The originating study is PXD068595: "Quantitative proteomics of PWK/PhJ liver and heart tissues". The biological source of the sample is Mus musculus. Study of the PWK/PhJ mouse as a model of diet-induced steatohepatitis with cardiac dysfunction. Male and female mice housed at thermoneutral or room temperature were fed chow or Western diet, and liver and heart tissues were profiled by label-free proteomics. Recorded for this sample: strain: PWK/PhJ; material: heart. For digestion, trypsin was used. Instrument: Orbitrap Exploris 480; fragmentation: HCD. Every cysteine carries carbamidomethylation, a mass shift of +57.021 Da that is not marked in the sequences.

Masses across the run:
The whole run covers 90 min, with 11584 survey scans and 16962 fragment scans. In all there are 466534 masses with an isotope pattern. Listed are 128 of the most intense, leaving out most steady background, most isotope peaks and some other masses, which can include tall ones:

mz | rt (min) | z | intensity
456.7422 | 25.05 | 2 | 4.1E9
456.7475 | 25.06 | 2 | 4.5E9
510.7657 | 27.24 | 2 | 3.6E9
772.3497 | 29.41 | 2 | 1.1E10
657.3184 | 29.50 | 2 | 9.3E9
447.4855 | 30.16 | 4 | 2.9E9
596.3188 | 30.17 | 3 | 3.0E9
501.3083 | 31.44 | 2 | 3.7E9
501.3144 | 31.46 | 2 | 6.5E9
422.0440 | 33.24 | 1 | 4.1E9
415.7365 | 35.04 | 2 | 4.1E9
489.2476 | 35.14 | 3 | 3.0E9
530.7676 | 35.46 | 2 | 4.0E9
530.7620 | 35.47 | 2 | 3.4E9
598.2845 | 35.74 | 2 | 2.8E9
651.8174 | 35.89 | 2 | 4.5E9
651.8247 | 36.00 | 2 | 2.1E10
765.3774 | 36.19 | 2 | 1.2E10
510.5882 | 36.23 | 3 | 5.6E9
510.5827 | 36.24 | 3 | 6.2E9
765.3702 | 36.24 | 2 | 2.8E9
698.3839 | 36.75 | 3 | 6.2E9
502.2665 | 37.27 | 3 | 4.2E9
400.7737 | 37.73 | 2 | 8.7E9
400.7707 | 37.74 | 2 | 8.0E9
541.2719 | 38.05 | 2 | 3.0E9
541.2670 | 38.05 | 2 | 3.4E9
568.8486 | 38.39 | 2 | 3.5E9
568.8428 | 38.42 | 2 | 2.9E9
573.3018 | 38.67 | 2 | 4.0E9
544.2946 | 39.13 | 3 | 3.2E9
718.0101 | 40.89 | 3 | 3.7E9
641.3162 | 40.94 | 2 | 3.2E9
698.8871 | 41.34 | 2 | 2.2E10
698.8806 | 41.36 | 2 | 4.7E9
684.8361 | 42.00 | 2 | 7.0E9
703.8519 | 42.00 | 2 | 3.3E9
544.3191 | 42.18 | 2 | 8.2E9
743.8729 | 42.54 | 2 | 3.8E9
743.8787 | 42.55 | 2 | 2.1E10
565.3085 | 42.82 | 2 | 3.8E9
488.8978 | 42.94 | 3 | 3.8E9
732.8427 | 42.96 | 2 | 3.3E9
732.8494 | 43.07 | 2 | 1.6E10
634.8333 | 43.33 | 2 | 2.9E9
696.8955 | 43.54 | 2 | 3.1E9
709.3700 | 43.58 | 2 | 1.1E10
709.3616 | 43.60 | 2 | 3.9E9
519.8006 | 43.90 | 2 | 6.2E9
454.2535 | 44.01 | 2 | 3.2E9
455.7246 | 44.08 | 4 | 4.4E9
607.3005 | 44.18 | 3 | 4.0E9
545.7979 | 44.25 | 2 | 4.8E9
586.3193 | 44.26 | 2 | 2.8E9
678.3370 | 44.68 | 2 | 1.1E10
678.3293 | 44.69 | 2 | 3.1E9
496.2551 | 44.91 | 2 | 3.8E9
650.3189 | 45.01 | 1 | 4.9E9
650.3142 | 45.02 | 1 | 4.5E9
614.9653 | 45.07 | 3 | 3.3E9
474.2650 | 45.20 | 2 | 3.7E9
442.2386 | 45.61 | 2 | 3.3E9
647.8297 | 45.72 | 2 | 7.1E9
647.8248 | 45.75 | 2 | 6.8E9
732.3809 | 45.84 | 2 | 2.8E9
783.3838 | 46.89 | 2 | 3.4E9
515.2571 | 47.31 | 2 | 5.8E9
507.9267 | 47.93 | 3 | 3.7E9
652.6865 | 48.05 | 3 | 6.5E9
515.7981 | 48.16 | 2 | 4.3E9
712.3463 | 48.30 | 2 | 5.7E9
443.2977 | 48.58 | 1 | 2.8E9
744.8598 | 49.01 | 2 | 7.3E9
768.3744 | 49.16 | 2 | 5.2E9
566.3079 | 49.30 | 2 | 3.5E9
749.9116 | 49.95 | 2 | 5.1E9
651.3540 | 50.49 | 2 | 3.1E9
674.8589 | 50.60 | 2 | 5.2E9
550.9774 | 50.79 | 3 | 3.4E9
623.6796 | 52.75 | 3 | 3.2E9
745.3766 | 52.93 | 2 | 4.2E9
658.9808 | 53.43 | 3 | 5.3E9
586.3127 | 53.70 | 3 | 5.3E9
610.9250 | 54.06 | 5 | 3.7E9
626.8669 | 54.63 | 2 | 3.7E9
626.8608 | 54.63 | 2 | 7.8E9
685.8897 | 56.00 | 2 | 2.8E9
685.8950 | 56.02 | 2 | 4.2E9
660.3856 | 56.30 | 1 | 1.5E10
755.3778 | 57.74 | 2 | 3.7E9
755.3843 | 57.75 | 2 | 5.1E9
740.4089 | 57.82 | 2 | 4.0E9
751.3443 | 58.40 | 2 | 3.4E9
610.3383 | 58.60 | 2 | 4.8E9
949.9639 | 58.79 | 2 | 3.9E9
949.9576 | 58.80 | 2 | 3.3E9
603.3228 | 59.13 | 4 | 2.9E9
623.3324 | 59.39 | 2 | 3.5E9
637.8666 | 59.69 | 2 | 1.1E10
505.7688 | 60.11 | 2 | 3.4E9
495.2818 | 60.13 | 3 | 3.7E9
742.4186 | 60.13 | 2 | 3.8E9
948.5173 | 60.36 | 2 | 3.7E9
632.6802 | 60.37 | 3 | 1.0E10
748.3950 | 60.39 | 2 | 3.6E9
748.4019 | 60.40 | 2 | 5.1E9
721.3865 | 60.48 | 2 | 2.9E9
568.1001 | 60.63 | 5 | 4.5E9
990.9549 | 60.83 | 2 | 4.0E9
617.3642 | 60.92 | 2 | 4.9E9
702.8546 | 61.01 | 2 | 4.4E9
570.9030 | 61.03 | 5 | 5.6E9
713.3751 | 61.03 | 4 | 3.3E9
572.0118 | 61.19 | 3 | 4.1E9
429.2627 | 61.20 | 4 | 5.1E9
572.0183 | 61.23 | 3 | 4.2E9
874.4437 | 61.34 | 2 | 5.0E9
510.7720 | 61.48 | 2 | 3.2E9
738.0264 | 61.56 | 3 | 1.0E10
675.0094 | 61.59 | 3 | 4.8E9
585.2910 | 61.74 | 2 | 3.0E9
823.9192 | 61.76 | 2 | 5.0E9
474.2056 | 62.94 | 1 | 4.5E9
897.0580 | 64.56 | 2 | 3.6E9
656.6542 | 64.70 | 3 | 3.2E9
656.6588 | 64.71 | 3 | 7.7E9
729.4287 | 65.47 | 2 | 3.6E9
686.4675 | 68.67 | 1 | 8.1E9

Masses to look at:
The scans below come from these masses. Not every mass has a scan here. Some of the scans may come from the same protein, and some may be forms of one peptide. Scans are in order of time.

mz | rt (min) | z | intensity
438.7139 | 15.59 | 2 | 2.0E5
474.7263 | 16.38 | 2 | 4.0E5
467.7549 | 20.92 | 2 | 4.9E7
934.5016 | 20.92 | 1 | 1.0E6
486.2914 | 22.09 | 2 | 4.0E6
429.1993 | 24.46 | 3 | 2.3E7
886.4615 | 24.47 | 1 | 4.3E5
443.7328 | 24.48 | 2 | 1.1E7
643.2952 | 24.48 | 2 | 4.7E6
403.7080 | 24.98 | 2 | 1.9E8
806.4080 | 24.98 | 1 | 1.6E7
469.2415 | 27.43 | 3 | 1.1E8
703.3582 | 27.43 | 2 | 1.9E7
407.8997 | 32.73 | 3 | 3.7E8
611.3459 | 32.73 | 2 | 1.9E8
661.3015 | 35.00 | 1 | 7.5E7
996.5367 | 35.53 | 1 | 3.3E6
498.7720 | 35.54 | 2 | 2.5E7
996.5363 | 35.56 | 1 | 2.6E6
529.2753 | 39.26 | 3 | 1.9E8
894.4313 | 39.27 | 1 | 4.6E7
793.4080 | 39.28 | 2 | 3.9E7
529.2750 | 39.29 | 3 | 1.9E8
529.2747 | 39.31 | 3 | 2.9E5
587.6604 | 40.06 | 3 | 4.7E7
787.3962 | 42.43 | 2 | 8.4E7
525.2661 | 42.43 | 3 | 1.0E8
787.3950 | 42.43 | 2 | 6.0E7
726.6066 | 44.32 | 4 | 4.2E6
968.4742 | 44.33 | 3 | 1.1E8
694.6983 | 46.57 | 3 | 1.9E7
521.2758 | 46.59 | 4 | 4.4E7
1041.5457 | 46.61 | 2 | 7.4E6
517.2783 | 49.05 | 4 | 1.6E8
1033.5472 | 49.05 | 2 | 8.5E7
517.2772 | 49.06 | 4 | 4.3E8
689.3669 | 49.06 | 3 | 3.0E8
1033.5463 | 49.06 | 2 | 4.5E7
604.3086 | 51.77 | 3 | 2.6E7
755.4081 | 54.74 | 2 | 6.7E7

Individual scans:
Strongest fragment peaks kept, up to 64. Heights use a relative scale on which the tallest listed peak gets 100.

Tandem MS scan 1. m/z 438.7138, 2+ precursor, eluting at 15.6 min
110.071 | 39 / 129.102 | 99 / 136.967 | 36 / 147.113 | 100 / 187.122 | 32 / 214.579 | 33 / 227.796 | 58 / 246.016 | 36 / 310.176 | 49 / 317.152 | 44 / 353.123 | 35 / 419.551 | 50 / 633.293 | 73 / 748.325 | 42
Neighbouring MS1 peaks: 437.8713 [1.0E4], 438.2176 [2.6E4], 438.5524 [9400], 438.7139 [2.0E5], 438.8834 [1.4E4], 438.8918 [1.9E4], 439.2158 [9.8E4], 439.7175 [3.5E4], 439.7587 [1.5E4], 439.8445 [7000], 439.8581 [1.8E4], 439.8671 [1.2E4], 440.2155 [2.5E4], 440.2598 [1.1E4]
Peak annotations: 147.11 y1, 129.10 y1-18, 633.29 y5, 310.18 y2, 317.15 y5^2, 748.33 y6, 110.07 Imm-H
Rank 1: KDHGEYK
Estimated probability: 99%
Source protein: Myomesin 2 (Myom2, Q14BI5)

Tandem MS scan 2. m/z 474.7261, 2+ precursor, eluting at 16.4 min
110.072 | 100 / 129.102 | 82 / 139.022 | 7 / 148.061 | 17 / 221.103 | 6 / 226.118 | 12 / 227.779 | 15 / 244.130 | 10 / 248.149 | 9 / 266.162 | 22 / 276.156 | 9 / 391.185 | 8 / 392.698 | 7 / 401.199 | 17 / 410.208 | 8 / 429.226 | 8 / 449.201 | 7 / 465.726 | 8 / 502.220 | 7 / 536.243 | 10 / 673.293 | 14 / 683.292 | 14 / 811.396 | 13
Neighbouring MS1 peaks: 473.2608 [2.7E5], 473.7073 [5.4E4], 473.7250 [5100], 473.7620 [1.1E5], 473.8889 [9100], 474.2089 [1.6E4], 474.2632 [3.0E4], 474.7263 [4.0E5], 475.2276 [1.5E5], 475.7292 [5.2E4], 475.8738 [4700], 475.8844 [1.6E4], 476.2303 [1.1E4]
Peak annotations: nothing assigned
Rank 1: unknown

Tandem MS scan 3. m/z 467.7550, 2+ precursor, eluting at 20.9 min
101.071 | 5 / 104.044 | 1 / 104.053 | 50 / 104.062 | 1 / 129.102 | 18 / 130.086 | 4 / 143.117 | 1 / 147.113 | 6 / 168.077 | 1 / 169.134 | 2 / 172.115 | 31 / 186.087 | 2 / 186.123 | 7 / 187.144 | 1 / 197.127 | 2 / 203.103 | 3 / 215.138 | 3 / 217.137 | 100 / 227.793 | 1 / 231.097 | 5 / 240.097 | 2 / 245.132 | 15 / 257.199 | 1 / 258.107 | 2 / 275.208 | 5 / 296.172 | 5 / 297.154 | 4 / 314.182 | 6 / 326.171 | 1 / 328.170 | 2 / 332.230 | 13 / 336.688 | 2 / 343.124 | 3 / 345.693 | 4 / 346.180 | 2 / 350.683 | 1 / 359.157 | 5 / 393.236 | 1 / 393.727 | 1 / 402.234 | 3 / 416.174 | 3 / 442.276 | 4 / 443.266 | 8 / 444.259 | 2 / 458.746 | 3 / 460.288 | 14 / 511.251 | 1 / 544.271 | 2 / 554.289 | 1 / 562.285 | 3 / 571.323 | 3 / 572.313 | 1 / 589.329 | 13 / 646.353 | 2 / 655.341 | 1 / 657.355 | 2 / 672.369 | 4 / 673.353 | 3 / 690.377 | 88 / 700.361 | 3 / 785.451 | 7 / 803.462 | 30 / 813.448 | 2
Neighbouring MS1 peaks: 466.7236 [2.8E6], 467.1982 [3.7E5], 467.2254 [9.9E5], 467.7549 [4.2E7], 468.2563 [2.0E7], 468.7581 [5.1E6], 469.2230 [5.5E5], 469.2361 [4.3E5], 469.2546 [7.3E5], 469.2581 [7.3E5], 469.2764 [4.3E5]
Peak annotations: 217.14 a2, 690.38 y6, 104.05 Imm-M, 803.46 y7, 129.10 y1-18, 245.13 b2, 460.29 y4, 589.33 y5, 332.23 y3, 443.27 y4-17, 186.12 int GK, 785.45 y7-18, 147.11 y1, 314.18 int QGK, 231.10 int TE, 359.16 int TEQ, 101.07 Imm-Q, 275.21 y2, 442.28 y4-18, 672.37 y6-18, 130.09 y1-17, 345.69 y6^2, 416.17 int TEQG, 203.10 int TE-28, 571.32 y5-18, 402.23 y7^2, 673.35 y6-17, 458.75 p-18^2, 215.14 int LT, 346.18 b3, 328.17 b3-18, 186.09 int QG, 336.69 y6-18^2, 197.13 int LT-18, 258.11 int EQ, 240.10 int EQ-18, 257.20 y2-18, 187.14 int LT-28
Rank 1: MLTEQGKK
Estimated probability: 99%
Source protein: NAD(P) transhydrogenase, mitochondrial (Nnt, Q61941)

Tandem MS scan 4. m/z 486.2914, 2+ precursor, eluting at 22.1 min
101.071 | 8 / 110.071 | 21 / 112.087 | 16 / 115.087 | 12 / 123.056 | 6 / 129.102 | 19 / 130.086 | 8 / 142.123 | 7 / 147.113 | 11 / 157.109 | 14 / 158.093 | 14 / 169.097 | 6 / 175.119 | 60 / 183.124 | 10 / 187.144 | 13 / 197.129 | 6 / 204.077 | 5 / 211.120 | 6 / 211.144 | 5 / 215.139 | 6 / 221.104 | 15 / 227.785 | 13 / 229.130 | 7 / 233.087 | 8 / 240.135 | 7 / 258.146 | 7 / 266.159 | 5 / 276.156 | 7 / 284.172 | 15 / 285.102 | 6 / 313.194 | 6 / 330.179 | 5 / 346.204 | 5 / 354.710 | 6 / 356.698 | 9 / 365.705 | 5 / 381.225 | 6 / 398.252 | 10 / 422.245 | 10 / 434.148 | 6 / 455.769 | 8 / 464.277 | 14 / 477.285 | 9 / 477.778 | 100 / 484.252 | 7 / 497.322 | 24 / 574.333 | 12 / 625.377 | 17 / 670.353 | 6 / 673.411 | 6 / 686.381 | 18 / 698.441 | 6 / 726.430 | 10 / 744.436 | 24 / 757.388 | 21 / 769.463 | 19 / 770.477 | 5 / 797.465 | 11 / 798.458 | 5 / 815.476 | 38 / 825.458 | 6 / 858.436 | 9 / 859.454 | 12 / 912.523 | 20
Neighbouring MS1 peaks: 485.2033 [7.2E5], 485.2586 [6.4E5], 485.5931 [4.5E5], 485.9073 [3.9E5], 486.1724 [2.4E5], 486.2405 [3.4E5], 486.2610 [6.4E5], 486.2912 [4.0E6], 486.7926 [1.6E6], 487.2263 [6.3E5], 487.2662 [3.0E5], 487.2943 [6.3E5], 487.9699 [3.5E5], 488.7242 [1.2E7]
Peak annotations: 477.78 p-17^2, 175.12 y1, 815.48 y8, 744.44 y7, 497.32 b5, 625.38 b6, 112.09 Imm-R-17, 158.09 y1-17, 157.11 y1-18, 574.33 y5, 797.47 b8, 726.43 b7, 398.25 b4, 477.29 p-18^2, 101.07 Imm-Q, 229.13 y2-17, 381.23 b4-17, 211.12 b2-17, 313.19 b6^2, 354.71 b7-18^2, 798.46 y8-17, 330.18 y3-17
Rank 1: RAAVVQTAR
Estimated probability: 99%
Source protein: Protein unc-45 homolog B (Unc45b, Q8CGY6)

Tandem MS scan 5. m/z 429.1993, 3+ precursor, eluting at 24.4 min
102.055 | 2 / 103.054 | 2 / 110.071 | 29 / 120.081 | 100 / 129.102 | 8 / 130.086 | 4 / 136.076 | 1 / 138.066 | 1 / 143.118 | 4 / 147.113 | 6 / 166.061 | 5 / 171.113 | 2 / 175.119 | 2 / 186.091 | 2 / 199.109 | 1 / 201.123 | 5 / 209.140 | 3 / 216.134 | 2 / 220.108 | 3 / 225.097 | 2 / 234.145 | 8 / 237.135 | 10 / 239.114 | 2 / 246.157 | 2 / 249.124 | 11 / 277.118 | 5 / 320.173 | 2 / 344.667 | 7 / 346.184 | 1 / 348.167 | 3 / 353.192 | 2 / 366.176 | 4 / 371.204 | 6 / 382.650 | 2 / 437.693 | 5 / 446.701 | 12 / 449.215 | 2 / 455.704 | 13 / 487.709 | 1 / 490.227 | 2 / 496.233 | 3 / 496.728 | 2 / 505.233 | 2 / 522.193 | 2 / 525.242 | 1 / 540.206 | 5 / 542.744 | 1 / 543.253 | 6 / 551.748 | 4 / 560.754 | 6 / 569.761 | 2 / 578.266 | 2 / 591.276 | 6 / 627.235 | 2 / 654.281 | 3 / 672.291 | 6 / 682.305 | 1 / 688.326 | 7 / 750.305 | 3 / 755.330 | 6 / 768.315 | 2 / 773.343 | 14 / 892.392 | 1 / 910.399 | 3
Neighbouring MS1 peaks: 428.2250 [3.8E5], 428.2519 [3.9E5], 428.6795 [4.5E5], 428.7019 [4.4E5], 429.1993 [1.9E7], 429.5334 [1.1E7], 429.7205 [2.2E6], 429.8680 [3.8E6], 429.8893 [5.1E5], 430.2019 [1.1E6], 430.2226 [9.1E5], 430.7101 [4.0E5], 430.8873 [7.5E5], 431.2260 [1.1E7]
Peak annotations: 120.08 Imm-F, 110.07 Imm-H, 773.34 y7, 455.70 y8^2, 446.70 y8-18^2, 249.12 a2, 237.14 int VH, 234.15 y2, 129.10 y1-18, 560.75 y10-18^2, 543.25 y5, 755.33 y7-18, 147.11 y1, 371.20 y3, 672.29 y6, 277.12 b2, 366.18 int EVH, 130.09 y1-17, 348.17 int EVH-18, 209.14 int VH-28, 496.23 y9-18^2, 910.40 y8, 654.28 y6-18, 102.06 Imm-E, 225.10 int HS, 239.11 int HT, 496.73 y9-17^2, 353.19 y3-18, 505.23 y9^2, 216.13 y2-18, 569.76 y10^2, 525.24 y5-18, 892.39 y8-18
Rank 1: FEVHTEGDHSK
Estimated probability: 99%
Source protein: Myomesin 2 (Myom2, Q14BI5)

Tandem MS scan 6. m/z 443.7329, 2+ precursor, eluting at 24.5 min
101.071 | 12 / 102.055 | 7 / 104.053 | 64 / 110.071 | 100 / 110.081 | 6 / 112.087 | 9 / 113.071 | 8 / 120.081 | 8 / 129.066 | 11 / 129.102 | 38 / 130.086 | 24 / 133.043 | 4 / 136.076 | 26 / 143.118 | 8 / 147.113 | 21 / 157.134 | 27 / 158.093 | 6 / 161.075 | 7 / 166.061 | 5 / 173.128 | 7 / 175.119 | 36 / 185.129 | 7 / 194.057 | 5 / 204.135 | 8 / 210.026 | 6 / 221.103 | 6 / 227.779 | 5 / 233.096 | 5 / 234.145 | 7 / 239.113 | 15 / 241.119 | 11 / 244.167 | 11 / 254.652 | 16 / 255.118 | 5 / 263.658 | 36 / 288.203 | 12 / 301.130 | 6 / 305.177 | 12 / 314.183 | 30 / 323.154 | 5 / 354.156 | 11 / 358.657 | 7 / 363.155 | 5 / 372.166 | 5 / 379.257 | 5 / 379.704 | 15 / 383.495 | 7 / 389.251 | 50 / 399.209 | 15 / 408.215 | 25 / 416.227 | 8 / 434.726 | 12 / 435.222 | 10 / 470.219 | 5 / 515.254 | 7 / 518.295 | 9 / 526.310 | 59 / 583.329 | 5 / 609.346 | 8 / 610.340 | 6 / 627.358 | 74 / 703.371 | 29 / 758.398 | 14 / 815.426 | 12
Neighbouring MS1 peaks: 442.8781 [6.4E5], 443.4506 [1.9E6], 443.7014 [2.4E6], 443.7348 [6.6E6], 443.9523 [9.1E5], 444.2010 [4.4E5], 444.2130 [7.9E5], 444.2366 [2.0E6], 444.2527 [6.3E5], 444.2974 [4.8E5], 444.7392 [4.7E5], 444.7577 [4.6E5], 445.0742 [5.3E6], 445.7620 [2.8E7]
Peak annotations: 110.07 Imm-H, 627.36 y5, 104.05 Imm-M, 526.31 y4, 389.25 y3, 175.12 y1, 263.66 y4^2, 314.18 y5^2, 408.22 y7^2, 254.65 y4-18^2, 399.21 y7-18^2, 379.70 y6^2, 239.11 int TH, 758.40 y6, 305.18 y5-18^2, 288.20 y2, 815.43 y7, 434.73 p-18^2, 101.07 a2, 129.07 b2, 435.22 p-17^2, 112.09 Imm-R-17, 609.35 y5-18, 158.09 y1-17, 221.10 int TH-18, 233.10 int MT
Rank 1: AGMTHTLR
Estimated probability: 99%
Source protein: Large ribosomal subunit protein uL3-like (Rpl3l, E9PWZ3)

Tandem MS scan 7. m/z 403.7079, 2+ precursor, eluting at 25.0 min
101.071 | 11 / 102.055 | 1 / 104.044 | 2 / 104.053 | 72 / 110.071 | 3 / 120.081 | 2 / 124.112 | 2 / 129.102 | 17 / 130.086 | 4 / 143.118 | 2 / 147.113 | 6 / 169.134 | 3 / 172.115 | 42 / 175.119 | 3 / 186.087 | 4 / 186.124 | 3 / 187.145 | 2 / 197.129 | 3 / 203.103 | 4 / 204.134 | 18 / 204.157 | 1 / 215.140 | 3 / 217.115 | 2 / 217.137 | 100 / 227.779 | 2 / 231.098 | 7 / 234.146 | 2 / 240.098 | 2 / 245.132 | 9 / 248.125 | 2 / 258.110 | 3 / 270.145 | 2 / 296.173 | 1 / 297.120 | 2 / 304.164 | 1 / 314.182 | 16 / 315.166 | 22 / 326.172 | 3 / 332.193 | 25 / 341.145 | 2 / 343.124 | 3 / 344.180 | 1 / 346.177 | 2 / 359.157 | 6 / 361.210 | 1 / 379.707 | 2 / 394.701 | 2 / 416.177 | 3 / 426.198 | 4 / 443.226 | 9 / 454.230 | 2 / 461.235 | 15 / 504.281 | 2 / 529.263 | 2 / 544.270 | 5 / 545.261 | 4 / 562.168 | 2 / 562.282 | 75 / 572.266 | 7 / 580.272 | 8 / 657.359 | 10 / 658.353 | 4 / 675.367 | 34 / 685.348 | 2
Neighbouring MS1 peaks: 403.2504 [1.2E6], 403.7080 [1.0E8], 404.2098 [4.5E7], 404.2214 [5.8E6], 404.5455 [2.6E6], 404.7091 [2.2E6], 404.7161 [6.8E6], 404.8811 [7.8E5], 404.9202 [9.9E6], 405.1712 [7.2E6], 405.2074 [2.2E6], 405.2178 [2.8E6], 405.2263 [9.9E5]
Against scan 3, this peptide measures about 128.09 Da lighter. Recurring here: that scan's b2, b3 and y1. Shifted by that mass: scan 3's y3 to 204.13 (y2 here), y4 to 332.19 (y3 here), y5 to 461.24 (y4 here), y6 to 562.28 (y5 here), y7 to 675.37 (y6 here).
Peak annotations: 217.14 a2, 562.28 y5, 104.05 Imm-M, 675.37 y6, 332.19 y3, 315.17 y3-17, 204.13 y2, 129.10 y1-18, 314.18 y3-18, 461.24 y4, 101.07 Imm-Q, 657.36 y6-18, 443.23 y4-18, 245.13 b2, 231.10 int TE, 147.11 y1, 359.16 int TEQ, 544.27 y5-18, 203.10 int TE-28, 545.26 y5-17, 186.09 int QG, 130.09 y1-17, 326.17 int LTE-18, 197.13 int LT-18, 416.18 int TEQG, 215.14 int LT, 186.12 y2-18, 258.11 int EQ, 341.15 int TEQ-18, 346.18 b3, 394.70 p-18^2, 240.10 int EQ-18, 187.15 int LT-28, 102.06 Imm-E, 344.18 int LTE
Rank 1: MLTEQGK
Estimated probability: 99%
Source protein: NAD(P) transhydrogenase, mitochondrial (Nnt, Q61941)

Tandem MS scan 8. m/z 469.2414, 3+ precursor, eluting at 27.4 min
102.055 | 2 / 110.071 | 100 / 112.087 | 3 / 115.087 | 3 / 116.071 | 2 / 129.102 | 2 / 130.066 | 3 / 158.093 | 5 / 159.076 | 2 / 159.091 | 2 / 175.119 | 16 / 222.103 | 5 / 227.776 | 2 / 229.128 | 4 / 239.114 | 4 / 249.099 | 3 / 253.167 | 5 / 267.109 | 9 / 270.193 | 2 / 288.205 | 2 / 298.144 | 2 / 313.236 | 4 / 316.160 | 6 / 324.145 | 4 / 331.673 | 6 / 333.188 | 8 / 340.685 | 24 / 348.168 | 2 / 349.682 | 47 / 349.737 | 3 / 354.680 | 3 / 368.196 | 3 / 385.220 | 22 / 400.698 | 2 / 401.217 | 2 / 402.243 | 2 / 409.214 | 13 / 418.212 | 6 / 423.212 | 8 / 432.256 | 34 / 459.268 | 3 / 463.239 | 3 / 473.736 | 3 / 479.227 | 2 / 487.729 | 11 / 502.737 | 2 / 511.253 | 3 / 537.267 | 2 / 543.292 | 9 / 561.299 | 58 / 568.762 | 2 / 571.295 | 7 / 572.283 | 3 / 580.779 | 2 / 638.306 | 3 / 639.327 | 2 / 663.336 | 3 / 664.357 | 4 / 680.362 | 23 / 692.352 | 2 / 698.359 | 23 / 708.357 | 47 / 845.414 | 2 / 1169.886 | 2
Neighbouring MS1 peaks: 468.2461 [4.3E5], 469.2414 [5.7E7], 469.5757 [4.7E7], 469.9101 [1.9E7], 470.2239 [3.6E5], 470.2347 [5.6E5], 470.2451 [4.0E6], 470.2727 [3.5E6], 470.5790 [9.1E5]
Peak annotations: 110.07 Imm-H, 561.30 y5, 708.36 b5, 349.68 y6^2, 432.26 y4, 680.36 a5, 698.36 y6, 385.22 b3, 175.12 y1, 487.73 b7^2, 543.29 y5-18, 267.11 int HE, 423.21 b6^2, 333.19 y3, 571.30 b4, 418.21 y7^2, 316.16 y3-17, 158.09 y1-17, 253.17 b2-17, 239.11 int HE-28, 229.13 y2-17, 324.15 int WH, 368.20 b3-17, 463.24 p-18^3, 112.09 Imm-R-17, 638.31 y10-17^2, 249.10 int HE-18, 354.68 b5^2, 511.25 y8^2, 159.08 int SA, 537.27 b8^2, 270.19 b2, 845.41 b6, 568.76 y9^2, 159.09 Imm-W, 502.74 y8-17^2, 102.06 Imm-E, 580.78 b9^2
Rank 1: LRDWHHEVSAR
Estimated probability: 99%
Source protein: Isoform 3 of PDZ and LIM domain protein 5 (Pdlim5, Q8CI51-3) (or a close relative)

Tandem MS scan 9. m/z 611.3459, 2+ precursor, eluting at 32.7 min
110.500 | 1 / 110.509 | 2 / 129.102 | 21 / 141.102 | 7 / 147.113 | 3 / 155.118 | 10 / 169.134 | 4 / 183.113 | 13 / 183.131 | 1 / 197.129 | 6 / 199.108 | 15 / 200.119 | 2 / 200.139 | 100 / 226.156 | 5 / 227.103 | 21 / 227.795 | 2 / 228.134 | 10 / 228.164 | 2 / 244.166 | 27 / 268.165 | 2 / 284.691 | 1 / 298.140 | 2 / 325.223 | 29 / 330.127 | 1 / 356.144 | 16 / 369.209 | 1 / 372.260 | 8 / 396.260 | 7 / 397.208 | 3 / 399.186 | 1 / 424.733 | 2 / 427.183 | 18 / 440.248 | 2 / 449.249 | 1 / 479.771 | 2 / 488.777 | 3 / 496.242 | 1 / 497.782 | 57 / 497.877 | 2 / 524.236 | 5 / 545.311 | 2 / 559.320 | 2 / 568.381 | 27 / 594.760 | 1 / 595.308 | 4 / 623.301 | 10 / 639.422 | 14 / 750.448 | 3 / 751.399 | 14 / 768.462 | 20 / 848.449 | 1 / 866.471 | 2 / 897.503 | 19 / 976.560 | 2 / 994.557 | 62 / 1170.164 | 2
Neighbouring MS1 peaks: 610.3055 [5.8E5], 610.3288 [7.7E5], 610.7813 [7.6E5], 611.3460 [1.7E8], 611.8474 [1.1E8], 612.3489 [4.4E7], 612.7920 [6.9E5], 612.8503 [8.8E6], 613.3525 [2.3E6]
Peak annotations: 200.14 a2, 994.56 y9, 497.78 y9^2, 325.22 int PVK, 568.38 y5, 244.17 y2, 129.10 y1-18, 227.10 int PE, 768.46 y7, 897.50 y8, 427.18 int PEEA, 356.14 int PEE, 199.11 int PE-28, 639.42 y6, 228.13 b2, 623.30 int PEEAPV, 372.26 y3, 396.26 int APVK, 197.13 int PV, 226.16 y2-18, 524.24 int PEEAP, 169.13 int PV-28, 488.78 y9-18^2, 397.21 int EAPV, 147.11 y1, 750.45 y7-18, 268.17 int APV, 440.25 y8-18^2, 298.14 int EAP, 330.13 int EEA, 284.69 y5^2
Rank 1: NIPEEAPVKPK
Estimated probability: 99%
Source protein: NAD(P) transhydrogenase, mitochondrial (Nnt, Q61941)

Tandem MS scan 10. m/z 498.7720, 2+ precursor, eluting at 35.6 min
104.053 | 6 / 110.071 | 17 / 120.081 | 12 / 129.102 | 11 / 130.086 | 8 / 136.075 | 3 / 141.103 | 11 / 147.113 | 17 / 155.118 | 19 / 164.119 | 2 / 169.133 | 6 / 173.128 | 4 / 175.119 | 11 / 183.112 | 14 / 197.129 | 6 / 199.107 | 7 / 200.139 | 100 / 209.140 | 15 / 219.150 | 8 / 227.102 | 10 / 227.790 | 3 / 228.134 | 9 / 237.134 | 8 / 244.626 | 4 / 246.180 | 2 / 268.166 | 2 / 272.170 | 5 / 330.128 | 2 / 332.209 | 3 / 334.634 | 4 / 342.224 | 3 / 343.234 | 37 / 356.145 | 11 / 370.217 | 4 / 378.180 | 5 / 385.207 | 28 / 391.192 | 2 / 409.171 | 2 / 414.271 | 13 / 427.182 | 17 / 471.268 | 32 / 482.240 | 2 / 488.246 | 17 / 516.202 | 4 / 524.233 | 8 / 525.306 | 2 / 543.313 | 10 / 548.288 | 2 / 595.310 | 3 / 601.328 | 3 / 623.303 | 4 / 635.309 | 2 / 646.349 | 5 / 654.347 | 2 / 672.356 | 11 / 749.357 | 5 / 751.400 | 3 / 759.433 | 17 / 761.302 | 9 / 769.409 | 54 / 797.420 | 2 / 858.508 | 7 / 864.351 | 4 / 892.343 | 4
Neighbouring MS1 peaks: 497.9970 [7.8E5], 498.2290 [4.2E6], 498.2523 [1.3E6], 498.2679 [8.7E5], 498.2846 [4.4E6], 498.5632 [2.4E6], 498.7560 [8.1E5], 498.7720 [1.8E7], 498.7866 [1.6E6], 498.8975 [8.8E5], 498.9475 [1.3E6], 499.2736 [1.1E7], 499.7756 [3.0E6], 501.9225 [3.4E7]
Compared with scan 9, the neutral mass is about 225.15 Da lighter. Recurring here: scan 9's b2 and y1. Shifted by that mass: scan 9's y5 to 343.23 (y3 here), y6 to 414.27 (y4 here), y7 to 543.31 (y5 here), y8 to 672.36 (y6 here), y9 to 769.41 (y7 here).
Peak annotations: 200.14 a2, 769.41 y7, 343.23 y3, 385.21 y7^2, 147.11 y1, 427.18 int PEEA, 414.27 y4, 129.10 y1-18, 356.15 int PEE, 672.36 y6, 543.31 y5, 227.10 int PE, 228.13 b2, 524.23 int PEEAP, 130.09 y1-17, 199.11 int PE-28, 197.13 int PV, 169.13 int PV-28, 623.30 int PEEAPV, 751.40 y7-18, 246.18 y2, 525.31 y5-18, 330.13 int EEA, 654.35 y6-18, 268.17 int APV
Rank 1: NIPEEAPVK
Estimated probability: 99%
Source protein: NAD(P) transhydrogenase, mitochondrial (Nnt, Q61941)

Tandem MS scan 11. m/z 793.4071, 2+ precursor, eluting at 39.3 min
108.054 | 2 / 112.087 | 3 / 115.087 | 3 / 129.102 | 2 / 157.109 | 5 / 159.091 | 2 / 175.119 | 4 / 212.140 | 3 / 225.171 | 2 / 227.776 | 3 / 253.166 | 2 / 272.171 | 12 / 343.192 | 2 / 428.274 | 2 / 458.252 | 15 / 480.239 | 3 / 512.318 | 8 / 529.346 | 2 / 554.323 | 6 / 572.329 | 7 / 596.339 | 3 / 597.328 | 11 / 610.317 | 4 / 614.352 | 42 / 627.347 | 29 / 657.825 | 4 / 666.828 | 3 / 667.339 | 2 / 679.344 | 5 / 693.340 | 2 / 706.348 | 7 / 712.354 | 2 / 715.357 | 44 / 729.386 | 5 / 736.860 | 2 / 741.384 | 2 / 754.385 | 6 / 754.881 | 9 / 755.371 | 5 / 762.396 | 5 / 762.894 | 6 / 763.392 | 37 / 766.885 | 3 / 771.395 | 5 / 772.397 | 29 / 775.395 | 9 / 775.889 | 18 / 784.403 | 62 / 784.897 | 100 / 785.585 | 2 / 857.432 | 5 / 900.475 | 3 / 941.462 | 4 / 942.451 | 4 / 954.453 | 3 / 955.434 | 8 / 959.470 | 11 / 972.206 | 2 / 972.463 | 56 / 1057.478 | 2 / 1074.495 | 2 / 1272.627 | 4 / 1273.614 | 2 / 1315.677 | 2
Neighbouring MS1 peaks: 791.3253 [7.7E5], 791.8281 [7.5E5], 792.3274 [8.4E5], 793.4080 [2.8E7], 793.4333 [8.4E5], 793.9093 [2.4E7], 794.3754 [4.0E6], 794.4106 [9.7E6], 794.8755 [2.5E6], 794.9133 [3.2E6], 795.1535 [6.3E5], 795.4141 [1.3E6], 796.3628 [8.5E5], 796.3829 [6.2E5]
Peak annotations: 784.90 p-17^2, 784.40 p-18^2, 972.46 b8, 715.36 y11^2, 614.35 y4, 627.35 b5, 272.17 y2, 597.33 y4-17, 959.47 y7, 512.32 b4, 955.43 b8-17, 706.35 b11^2, 857.43 b7, 729.39 y5, 157.11 y1-18, 657.83 b10^2, 942.45 y7-17, 610.32 b5-17, 175.12 y1, 941.46 y7-18, 954.45 b8-18, 480.24 y7^2, 112.09 Imm-R-17, 596.34 y4-18, 1074.50 y8, 1057.48 y8-17, 712.35 y5-17, 428.27 y3, 253.17 b2-17, 159.09 Imm-W
Rank 1: RLIEDTEDWRPR
Estimated probability: 99%
Source protein: Isoform 3 of PDZ and LIM domain protein 5 (Pdlim5, Q8CI51-3) (or a close relative)

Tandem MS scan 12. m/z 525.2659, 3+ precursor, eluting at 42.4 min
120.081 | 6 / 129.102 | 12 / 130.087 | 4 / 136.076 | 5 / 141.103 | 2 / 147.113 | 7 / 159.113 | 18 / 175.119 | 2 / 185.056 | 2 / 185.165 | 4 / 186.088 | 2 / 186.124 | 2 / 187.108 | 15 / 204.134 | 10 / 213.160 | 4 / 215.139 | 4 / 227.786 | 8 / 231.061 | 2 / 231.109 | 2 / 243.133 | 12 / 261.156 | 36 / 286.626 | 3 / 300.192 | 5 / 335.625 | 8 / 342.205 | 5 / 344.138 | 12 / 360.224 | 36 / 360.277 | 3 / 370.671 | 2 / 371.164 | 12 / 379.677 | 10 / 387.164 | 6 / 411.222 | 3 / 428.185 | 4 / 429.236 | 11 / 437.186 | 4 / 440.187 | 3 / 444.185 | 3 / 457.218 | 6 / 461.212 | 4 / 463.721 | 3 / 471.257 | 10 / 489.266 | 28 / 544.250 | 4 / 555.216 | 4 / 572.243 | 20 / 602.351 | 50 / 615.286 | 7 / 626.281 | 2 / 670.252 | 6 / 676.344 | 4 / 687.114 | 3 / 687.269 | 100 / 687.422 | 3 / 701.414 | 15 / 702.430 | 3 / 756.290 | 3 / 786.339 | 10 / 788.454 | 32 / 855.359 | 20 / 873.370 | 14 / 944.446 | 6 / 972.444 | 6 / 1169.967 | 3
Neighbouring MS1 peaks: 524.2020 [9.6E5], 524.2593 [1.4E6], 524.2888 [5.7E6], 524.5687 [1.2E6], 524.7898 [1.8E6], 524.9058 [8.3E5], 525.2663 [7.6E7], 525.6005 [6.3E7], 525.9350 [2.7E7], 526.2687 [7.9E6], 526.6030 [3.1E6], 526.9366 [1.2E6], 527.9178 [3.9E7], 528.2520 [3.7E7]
Peak annotations: 687.27 b6, 602.35 y6, 261.16 y3, 360.22 y4, 788.45 y8, 489.27 y5, 572.24 b5, 855.36 b8-18, 187.11 y2-17, 701.41 y7, 873.37 b8, 129.10 y1-18, 243.13 int LE, 344.14 b6^2, 429.24 int SVLE, 471.26 y5-18, 786.34 b7, 204.13 y2, 335.63 b6-17^2, 147.11 y1, 387.16 b3, 457.22 int DRGQ, 972.44 b9, 944.45 a9, 342.21 y7-18^2, 300.19 int SVL, 185.17 int VL-28, 555.22 b5-17, 215.14 int LE-28, 213.16 int VL, 130.09 y1-17, 544.25 a5, 437.19 b8^2, 428.19 b8-18^2, 444.19 b4, 286.63 b5^2, 186.09 int GQ, 186.12 y2-18, 231.06 b2
Rank 1: DDRGQDVSVLEVGGK
Estimated probability: 99%
Source protein: Myomesin 2 (Myom2, Q14BI5)

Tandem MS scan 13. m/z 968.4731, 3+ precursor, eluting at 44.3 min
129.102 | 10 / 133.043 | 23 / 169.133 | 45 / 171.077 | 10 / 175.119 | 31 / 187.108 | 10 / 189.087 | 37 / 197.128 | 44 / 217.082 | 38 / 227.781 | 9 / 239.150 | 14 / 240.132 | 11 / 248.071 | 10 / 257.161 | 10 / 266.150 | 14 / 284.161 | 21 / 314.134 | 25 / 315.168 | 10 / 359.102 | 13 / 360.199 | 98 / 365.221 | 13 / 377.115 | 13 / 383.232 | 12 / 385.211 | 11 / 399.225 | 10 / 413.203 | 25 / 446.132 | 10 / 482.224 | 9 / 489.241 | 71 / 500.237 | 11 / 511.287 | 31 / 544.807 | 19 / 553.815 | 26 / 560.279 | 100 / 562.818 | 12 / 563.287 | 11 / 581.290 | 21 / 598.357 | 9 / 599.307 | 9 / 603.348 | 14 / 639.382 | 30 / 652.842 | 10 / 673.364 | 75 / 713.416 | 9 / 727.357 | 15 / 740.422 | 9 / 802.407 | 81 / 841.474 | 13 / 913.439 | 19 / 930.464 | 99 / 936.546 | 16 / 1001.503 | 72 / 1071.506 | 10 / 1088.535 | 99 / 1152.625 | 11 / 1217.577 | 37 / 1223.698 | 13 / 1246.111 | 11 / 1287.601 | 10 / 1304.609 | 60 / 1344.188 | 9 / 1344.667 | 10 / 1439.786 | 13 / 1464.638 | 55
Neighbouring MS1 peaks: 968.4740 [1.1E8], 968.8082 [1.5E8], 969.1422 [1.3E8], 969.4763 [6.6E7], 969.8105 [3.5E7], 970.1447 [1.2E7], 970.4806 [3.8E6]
Peak annotations: 560.28 y5, 1088.54 y10, 930.46 y8, 360.20 y3, 802.41 y7, 673.36 y6, 1001.50 y9, 489.24 y4, 1304.61 y12, 1464.64 y13, 169.13 int PV-28, 197.13 int PV, 217.08 b2, 189.09 a2, 1217.58 y11, 511.29 int PVSVQ, 175.12 y1, 639.38 int PVSVQK, 413.20 b4, 314.13 b3, 133.04 Imm-C(cam), 581.29 b6-18, 284.16 int PVS, 913.44 y8-17, 727.36 b7, 266.15 int PVS-18, 1439.79 b14, 359.10 int CSE-18, 377.12 int CSE, 383.23 int PVSV, 385.21 a4, 1152.63 b11, 1246.11 y23^2, 500.24 b5, 315.17 int SVQ, 257.16 int QK, 248.07 int CS, 1071.51 y10-17, 187.11 int VS, 399.23 int PTVT, 482.22 b5-18, 599.31 b6
Rank 1: SEPVSVQKPTVTSVCSESAQELAEGQR
Estimated probability: 99%
Source protein: Isoform 3 of PDZ and LIM domain protein 5 (Pdlim5, Q8CI51-3) (or a close relative)

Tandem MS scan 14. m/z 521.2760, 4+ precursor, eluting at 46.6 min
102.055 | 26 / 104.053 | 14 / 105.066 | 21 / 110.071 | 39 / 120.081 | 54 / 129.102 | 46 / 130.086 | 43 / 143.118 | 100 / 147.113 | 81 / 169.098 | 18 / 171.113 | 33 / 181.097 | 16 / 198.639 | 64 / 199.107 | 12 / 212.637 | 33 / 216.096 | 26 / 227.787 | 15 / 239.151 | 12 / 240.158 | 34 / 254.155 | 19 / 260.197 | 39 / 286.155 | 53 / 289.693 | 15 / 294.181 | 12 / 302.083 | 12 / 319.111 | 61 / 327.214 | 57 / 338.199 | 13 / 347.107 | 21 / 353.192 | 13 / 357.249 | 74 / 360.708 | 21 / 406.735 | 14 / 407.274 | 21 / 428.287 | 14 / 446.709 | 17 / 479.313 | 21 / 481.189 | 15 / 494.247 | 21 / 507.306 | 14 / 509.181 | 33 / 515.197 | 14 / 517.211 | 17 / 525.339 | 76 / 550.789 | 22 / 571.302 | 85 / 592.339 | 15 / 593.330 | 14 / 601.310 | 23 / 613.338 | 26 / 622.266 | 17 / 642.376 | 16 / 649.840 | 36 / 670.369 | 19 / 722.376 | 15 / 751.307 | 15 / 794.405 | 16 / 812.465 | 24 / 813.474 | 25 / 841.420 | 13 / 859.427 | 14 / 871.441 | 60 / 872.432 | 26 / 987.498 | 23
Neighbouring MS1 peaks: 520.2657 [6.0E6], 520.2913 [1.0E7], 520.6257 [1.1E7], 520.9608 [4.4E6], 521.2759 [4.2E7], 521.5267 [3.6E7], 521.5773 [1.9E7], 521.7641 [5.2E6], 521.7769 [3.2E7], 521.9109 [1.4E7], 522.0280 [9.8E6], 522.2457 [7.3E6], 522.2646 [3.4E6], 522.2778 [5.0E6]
Peak annotations: 571.30 b5, 147.11 y1, 327.21 b3, 120.08 b2-17^2, 286.16 b5^2, 129.10 y1-18, 130.09 y1-17, 110.07 Imm-H, 260.20 y2, 649.84 y12^2, 212.64 b4^2, 102.06 Imm-E, 987.50 y9, 601.31 y11^2, 550.79 y10^2, 494.25 y9^2, 670.37 b6, 642.38 a6, 722.38 y6, 859.43 y7, 507.31 b5-64, 593.33 y5, 104.05 Imm-M, 841.42 y7-18, 239.15 b2-17
Rank 1: VRAPM[Oxidation]VNPTLGAHEADFLK
Estimated probability: 85%
Could also be: VRAP[Oxidation]MVNPTLGAHEADFLK (confidence 15%)
The fragments leave the site open.
Source protein: NAD(P) transhydrogenase, mitochondrial (Nnt, Q61941)

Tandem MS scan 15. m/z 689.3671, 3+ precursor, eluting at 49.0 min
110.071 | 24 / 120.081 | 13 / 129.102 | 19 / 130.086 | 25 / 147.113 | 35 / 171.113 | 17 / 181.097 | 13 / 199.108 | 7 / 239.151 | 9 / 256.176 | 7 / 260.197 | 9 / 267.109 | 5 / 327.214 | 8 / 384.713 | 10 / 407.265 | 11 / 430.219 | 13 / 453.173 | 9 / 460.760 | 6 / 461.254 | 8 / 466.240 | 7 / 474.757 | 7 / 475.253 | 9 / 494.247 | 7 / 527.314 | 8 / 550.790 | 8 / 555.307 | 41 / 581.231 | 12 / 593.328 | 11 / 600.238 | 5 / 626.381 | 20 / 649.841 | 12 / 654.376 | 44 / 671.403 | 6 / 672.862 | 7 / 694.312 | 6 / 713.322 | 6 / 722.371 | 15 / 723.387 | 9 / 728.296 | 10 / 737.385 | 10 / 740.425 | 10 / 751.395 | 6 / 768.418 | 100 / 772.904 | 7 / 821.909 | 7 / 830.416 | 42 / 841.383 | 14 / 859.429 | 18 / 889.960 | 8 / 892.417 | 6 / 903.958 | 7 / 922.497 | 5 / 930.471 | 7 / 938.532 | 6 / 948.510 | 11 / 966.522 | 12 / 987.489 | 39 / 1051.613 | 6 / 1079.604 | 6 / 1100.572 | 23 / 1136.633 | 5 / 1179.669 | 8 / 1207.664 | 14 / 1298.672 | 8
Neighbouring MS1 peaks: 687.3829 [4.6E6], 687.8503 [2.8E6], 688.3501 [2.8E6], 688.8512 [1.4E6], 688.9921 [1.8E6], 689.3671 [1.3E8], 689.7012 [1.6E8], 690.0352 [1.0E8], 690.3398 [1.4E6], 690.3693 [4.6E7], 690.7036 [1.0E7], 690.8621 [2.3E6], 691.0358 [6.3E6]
Relative to scan 14, this peptide measures about 16.00 Da lighter. The peaks in common include scan 14's y2, y5, y6, y7, y9, y9^2, y10^2 and y12^2. Shifted by that mass: scan 14's b5 to 555.31, b6 to 654.38.
Peak annotations: 768.42 b7, 654.38 b6, 830.42 b16^2, 555.31 b5, 987.49 y9, 147.11 y1, 130.09 y1-17, 110.07 Imm-H, 1100.57 y10, 626.38 a6, 129.10 y1-18, 859.43 y7, 171.11 int LG, 722.37 y6, 1207.66 b12, 181.10 int PT-18, 430.22 y7^2, 120.08 b2-17^2, 649.84 y12^2, 966.52 b9, 948.51 b9-18, 593.33 y5, 407.27 y3, 740.43 a7, 384.71 b7^2, 737.39 b14^2, 260.20 y2, 239.15 b2-17, 453.17 int HEAD, 475.25 b9-17^2, 550.79 y10^2, 1298.67 y12, 1179.67 a12, 327.21 b3, 527.31 a5, 821.91 y15^2, 474.76 b9-18^2, 494.25 y9^2, 672.86 b13^2, 903.96 b17^2, 256.18 b2, 199.11 int PT, 930.47 y8, 772.90 b15^2, 1079.60 b10, 1051.61 a10, 751.40 b7-17, 1136.63 b11, 267.11 int HE
Rank 1: VRAPMVNPTLGAHEADFLK
Estimated probability: 99%
Source protein: NAD(P) transhydrogenase, mitochondrial (Nnt, Q61941)

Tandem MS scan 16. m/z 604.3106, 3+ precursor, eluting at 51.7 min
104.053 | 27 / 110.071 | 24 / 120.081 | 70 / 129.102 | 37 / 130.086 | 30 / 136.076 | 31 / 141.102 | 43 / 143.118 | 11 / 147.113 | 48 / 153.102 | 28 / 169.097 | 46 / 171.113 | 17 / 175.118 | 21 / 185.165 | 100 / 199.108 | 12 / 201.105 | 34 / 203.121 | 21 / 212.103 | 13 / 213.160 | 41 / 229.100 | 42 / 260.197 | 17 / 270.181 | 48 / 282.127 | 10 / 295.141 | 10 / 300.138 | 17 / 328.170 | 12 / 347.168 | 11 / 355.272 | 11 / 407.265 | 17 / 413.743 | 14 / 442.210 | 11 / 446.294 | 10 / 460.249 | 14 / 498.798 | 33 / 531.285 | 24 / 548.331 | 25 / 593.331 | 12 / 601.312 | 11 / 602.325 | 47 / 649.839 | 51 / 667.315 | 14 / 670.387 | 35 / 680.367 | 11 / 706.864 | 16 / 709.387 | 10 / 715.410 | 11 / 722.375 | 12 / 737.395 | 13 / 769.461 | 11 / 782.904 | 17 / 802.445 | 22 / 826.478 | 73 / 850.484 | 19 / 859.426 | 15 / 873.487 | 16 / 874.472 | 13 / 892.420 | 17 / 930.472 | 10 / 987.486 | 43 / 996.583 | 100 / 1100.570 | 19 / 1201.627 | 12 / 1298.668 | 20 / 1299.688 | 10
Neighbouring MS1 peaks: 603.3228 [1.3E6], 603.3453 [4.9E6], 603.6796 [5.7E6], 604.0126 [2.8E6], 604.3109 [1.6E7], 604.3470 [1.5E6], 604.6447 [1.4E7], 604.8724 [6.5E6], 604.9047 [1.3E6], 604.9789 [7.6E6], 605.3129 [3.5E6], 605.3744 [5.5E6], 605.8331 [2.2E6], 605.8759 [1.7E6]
Compared with scan 15, this peptide measures about 255.17 Da lighter. Shared peaks include that scan's y5, y6, y7, y8, y9, y10, y12 and y12^2. Moved by the same mass: scan 15's b5 to 300.14 (b3 here).
Peak annotations: 120.08 Imm-F, 649.84 y12^2, 147.11 y1, 169.10 b2, 141.10 a2, 987.49 y9, 129.10 y1-18, 130.09 y1-17, 104.05 Imm-M, 110.07 Imm-H, 1298.67 y12, 1100.57 y10, 300.14 b3, 407.27 y3, 260.20 y2, 706.86 y13^2, 859.43 y7, 593.33 y5, 722.38 y6, 328.17 int PMV, 1201.63 y11, 442.21 int PMVN, 601.31 y11^2, 930.47 y8, 282.13 b3-18
Rank 1: APMVNPTLGAHEADFLK
Estimated probability: 99%
Source protein: NAD(P) transhydrogenase, mitochondrial (Nnt, Q61941)

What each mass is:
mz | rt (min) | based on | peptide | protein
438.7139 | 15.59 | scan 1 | KDHGEYK | Myom2
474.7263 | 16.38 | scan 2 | no label | -
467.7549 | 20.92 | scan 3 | MLTEQGKK | Nnt
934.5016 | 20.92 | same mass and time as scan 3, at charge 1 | MLTEQGKK | Nnt
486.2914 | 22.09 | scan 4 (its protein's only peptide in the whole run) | RAAVVQTAR | Unc45b (rests on one peptide)
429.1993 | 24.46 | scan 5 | FEVHTEGDHSK | Myom2
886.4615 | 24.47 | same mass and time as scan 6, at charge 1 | AGMTHTLR | Rpl3l
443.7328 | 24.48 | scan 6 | AGMTHTLR | Rpl3l
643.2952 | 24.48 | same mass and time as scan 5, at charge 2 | FEVHTEGDHSK | Myom2
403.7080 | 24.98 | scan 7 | MLTEQGK | Nnt
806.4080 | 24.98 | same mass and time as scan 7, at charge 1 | MLTEQGK | Nnt
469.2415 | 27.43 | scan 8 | LRDWHHEVSAR | Pdlim5 (or a close relative)
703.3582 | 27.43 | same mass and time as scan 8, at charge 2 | LRDWHHEVSAR | Pdlim5 (or a close relative)
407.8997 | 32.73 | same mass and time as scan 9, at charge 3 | NIPEEAPVKPK | Nnt
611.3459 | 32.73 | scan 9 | NIPEEAPVKPK | Nnt
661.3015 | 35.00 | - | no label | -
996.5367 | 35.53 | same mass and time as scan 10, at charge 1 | NIPEEAPVK | Nnt
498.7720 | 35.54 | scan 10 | NIPEEAPVK | Nnt
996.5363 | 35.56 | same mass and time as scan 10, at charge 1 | NIPEEAPVK | Nnt
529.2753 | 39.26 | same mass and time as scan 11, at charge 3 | RLIEDTEDWRPR | Pdlim5 (or a close relative)
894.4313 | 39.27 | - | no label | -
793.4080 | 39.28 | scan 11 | RLIEDTEDWRPR | Pdlim5 (or a close relative)
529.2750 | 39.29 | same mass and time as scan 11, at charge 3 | RLIEDTEDWRPR | Pdlim5 (or a close relative)
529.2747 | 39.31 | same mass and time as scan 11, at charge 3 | RLIEDTEDWRPR | Pdlim5 (or a close relative)
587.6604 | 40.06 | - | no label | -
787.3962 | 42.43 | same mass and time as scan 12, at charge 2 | DDRGQDVSVLEVGGK | Myom2
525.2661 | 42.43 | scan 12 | DDRGQDVSVLEVGGK | Myom2
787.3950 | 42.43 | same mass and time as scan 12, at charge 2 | DDRGQDVSVLEVGGK | Myom2
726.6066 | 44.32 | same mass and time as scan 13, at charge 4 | SEPVSVQKPTVTSVCSESAQELAEGQR | Pdlim5 (or a close relative)
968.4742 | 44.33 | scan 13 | SEPVSVQKPTVTSVCSESAQELAEGQR | Pdlim5 (or a close relative)
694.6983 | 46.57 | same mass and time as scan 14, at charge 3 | VRAPM[Oxidation]VNPTLGAHEADFLK (site uncertain) | Nnt
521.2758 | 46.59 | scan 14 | VRAPM[Oxidation]VNPTLGAHEADFLK (site uncertain) | Nnt
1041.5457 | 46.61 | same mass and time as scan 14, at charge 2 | VRAPM[Oxidation]VNPTLGAHEADFLK (site uncertain) | Nnt
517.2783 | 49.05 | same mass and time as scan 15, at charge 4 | VRAPMVNPTLGAHEADFLK | Nnt
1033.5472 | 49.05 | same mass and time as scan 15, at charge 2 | VRAPMVNPTLGAHEADFLK | Nnt
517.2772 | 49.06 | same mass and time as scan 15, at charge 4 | VRAPMVNPTLGAHEADFLK | Nnt
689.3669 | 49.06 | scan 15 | VRAPMVNPTLGAHEADFLK | Nnt
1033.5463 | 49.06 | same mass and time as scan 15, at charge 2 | VRAPMVNPTLGAHEADFLK | Nnt
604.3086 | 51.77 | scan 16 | APMVNPTLGAHEADFLK | Nnt
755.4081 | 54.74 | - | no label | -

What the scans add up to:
- Scans 1, 5 and 12: 3 peptides of Myomesin 2 (Myom2, Q14BI5). These scans cover residues 956-966, 1193-1199 and 1204-1218 of its 1463 residues.
- Scans 3, 7, 9, 10, 14, 15 and 16: 6 peptides of NAD(P) transhydrogenase, mitochondrial (Nnt, Q61941). These scans cover residues 128-146, 443-453 and 950-957 of its 1086 residues.
- Scans 8, 11 and 13: 3 peptides of Isoform 3 of PDZ and LIM domain protein 5 (Pdlim5, Q8CI51-3). These scans cover residues 90-116, 165-176 and 224-234 of its 239 residues. Each could also come from a close relative.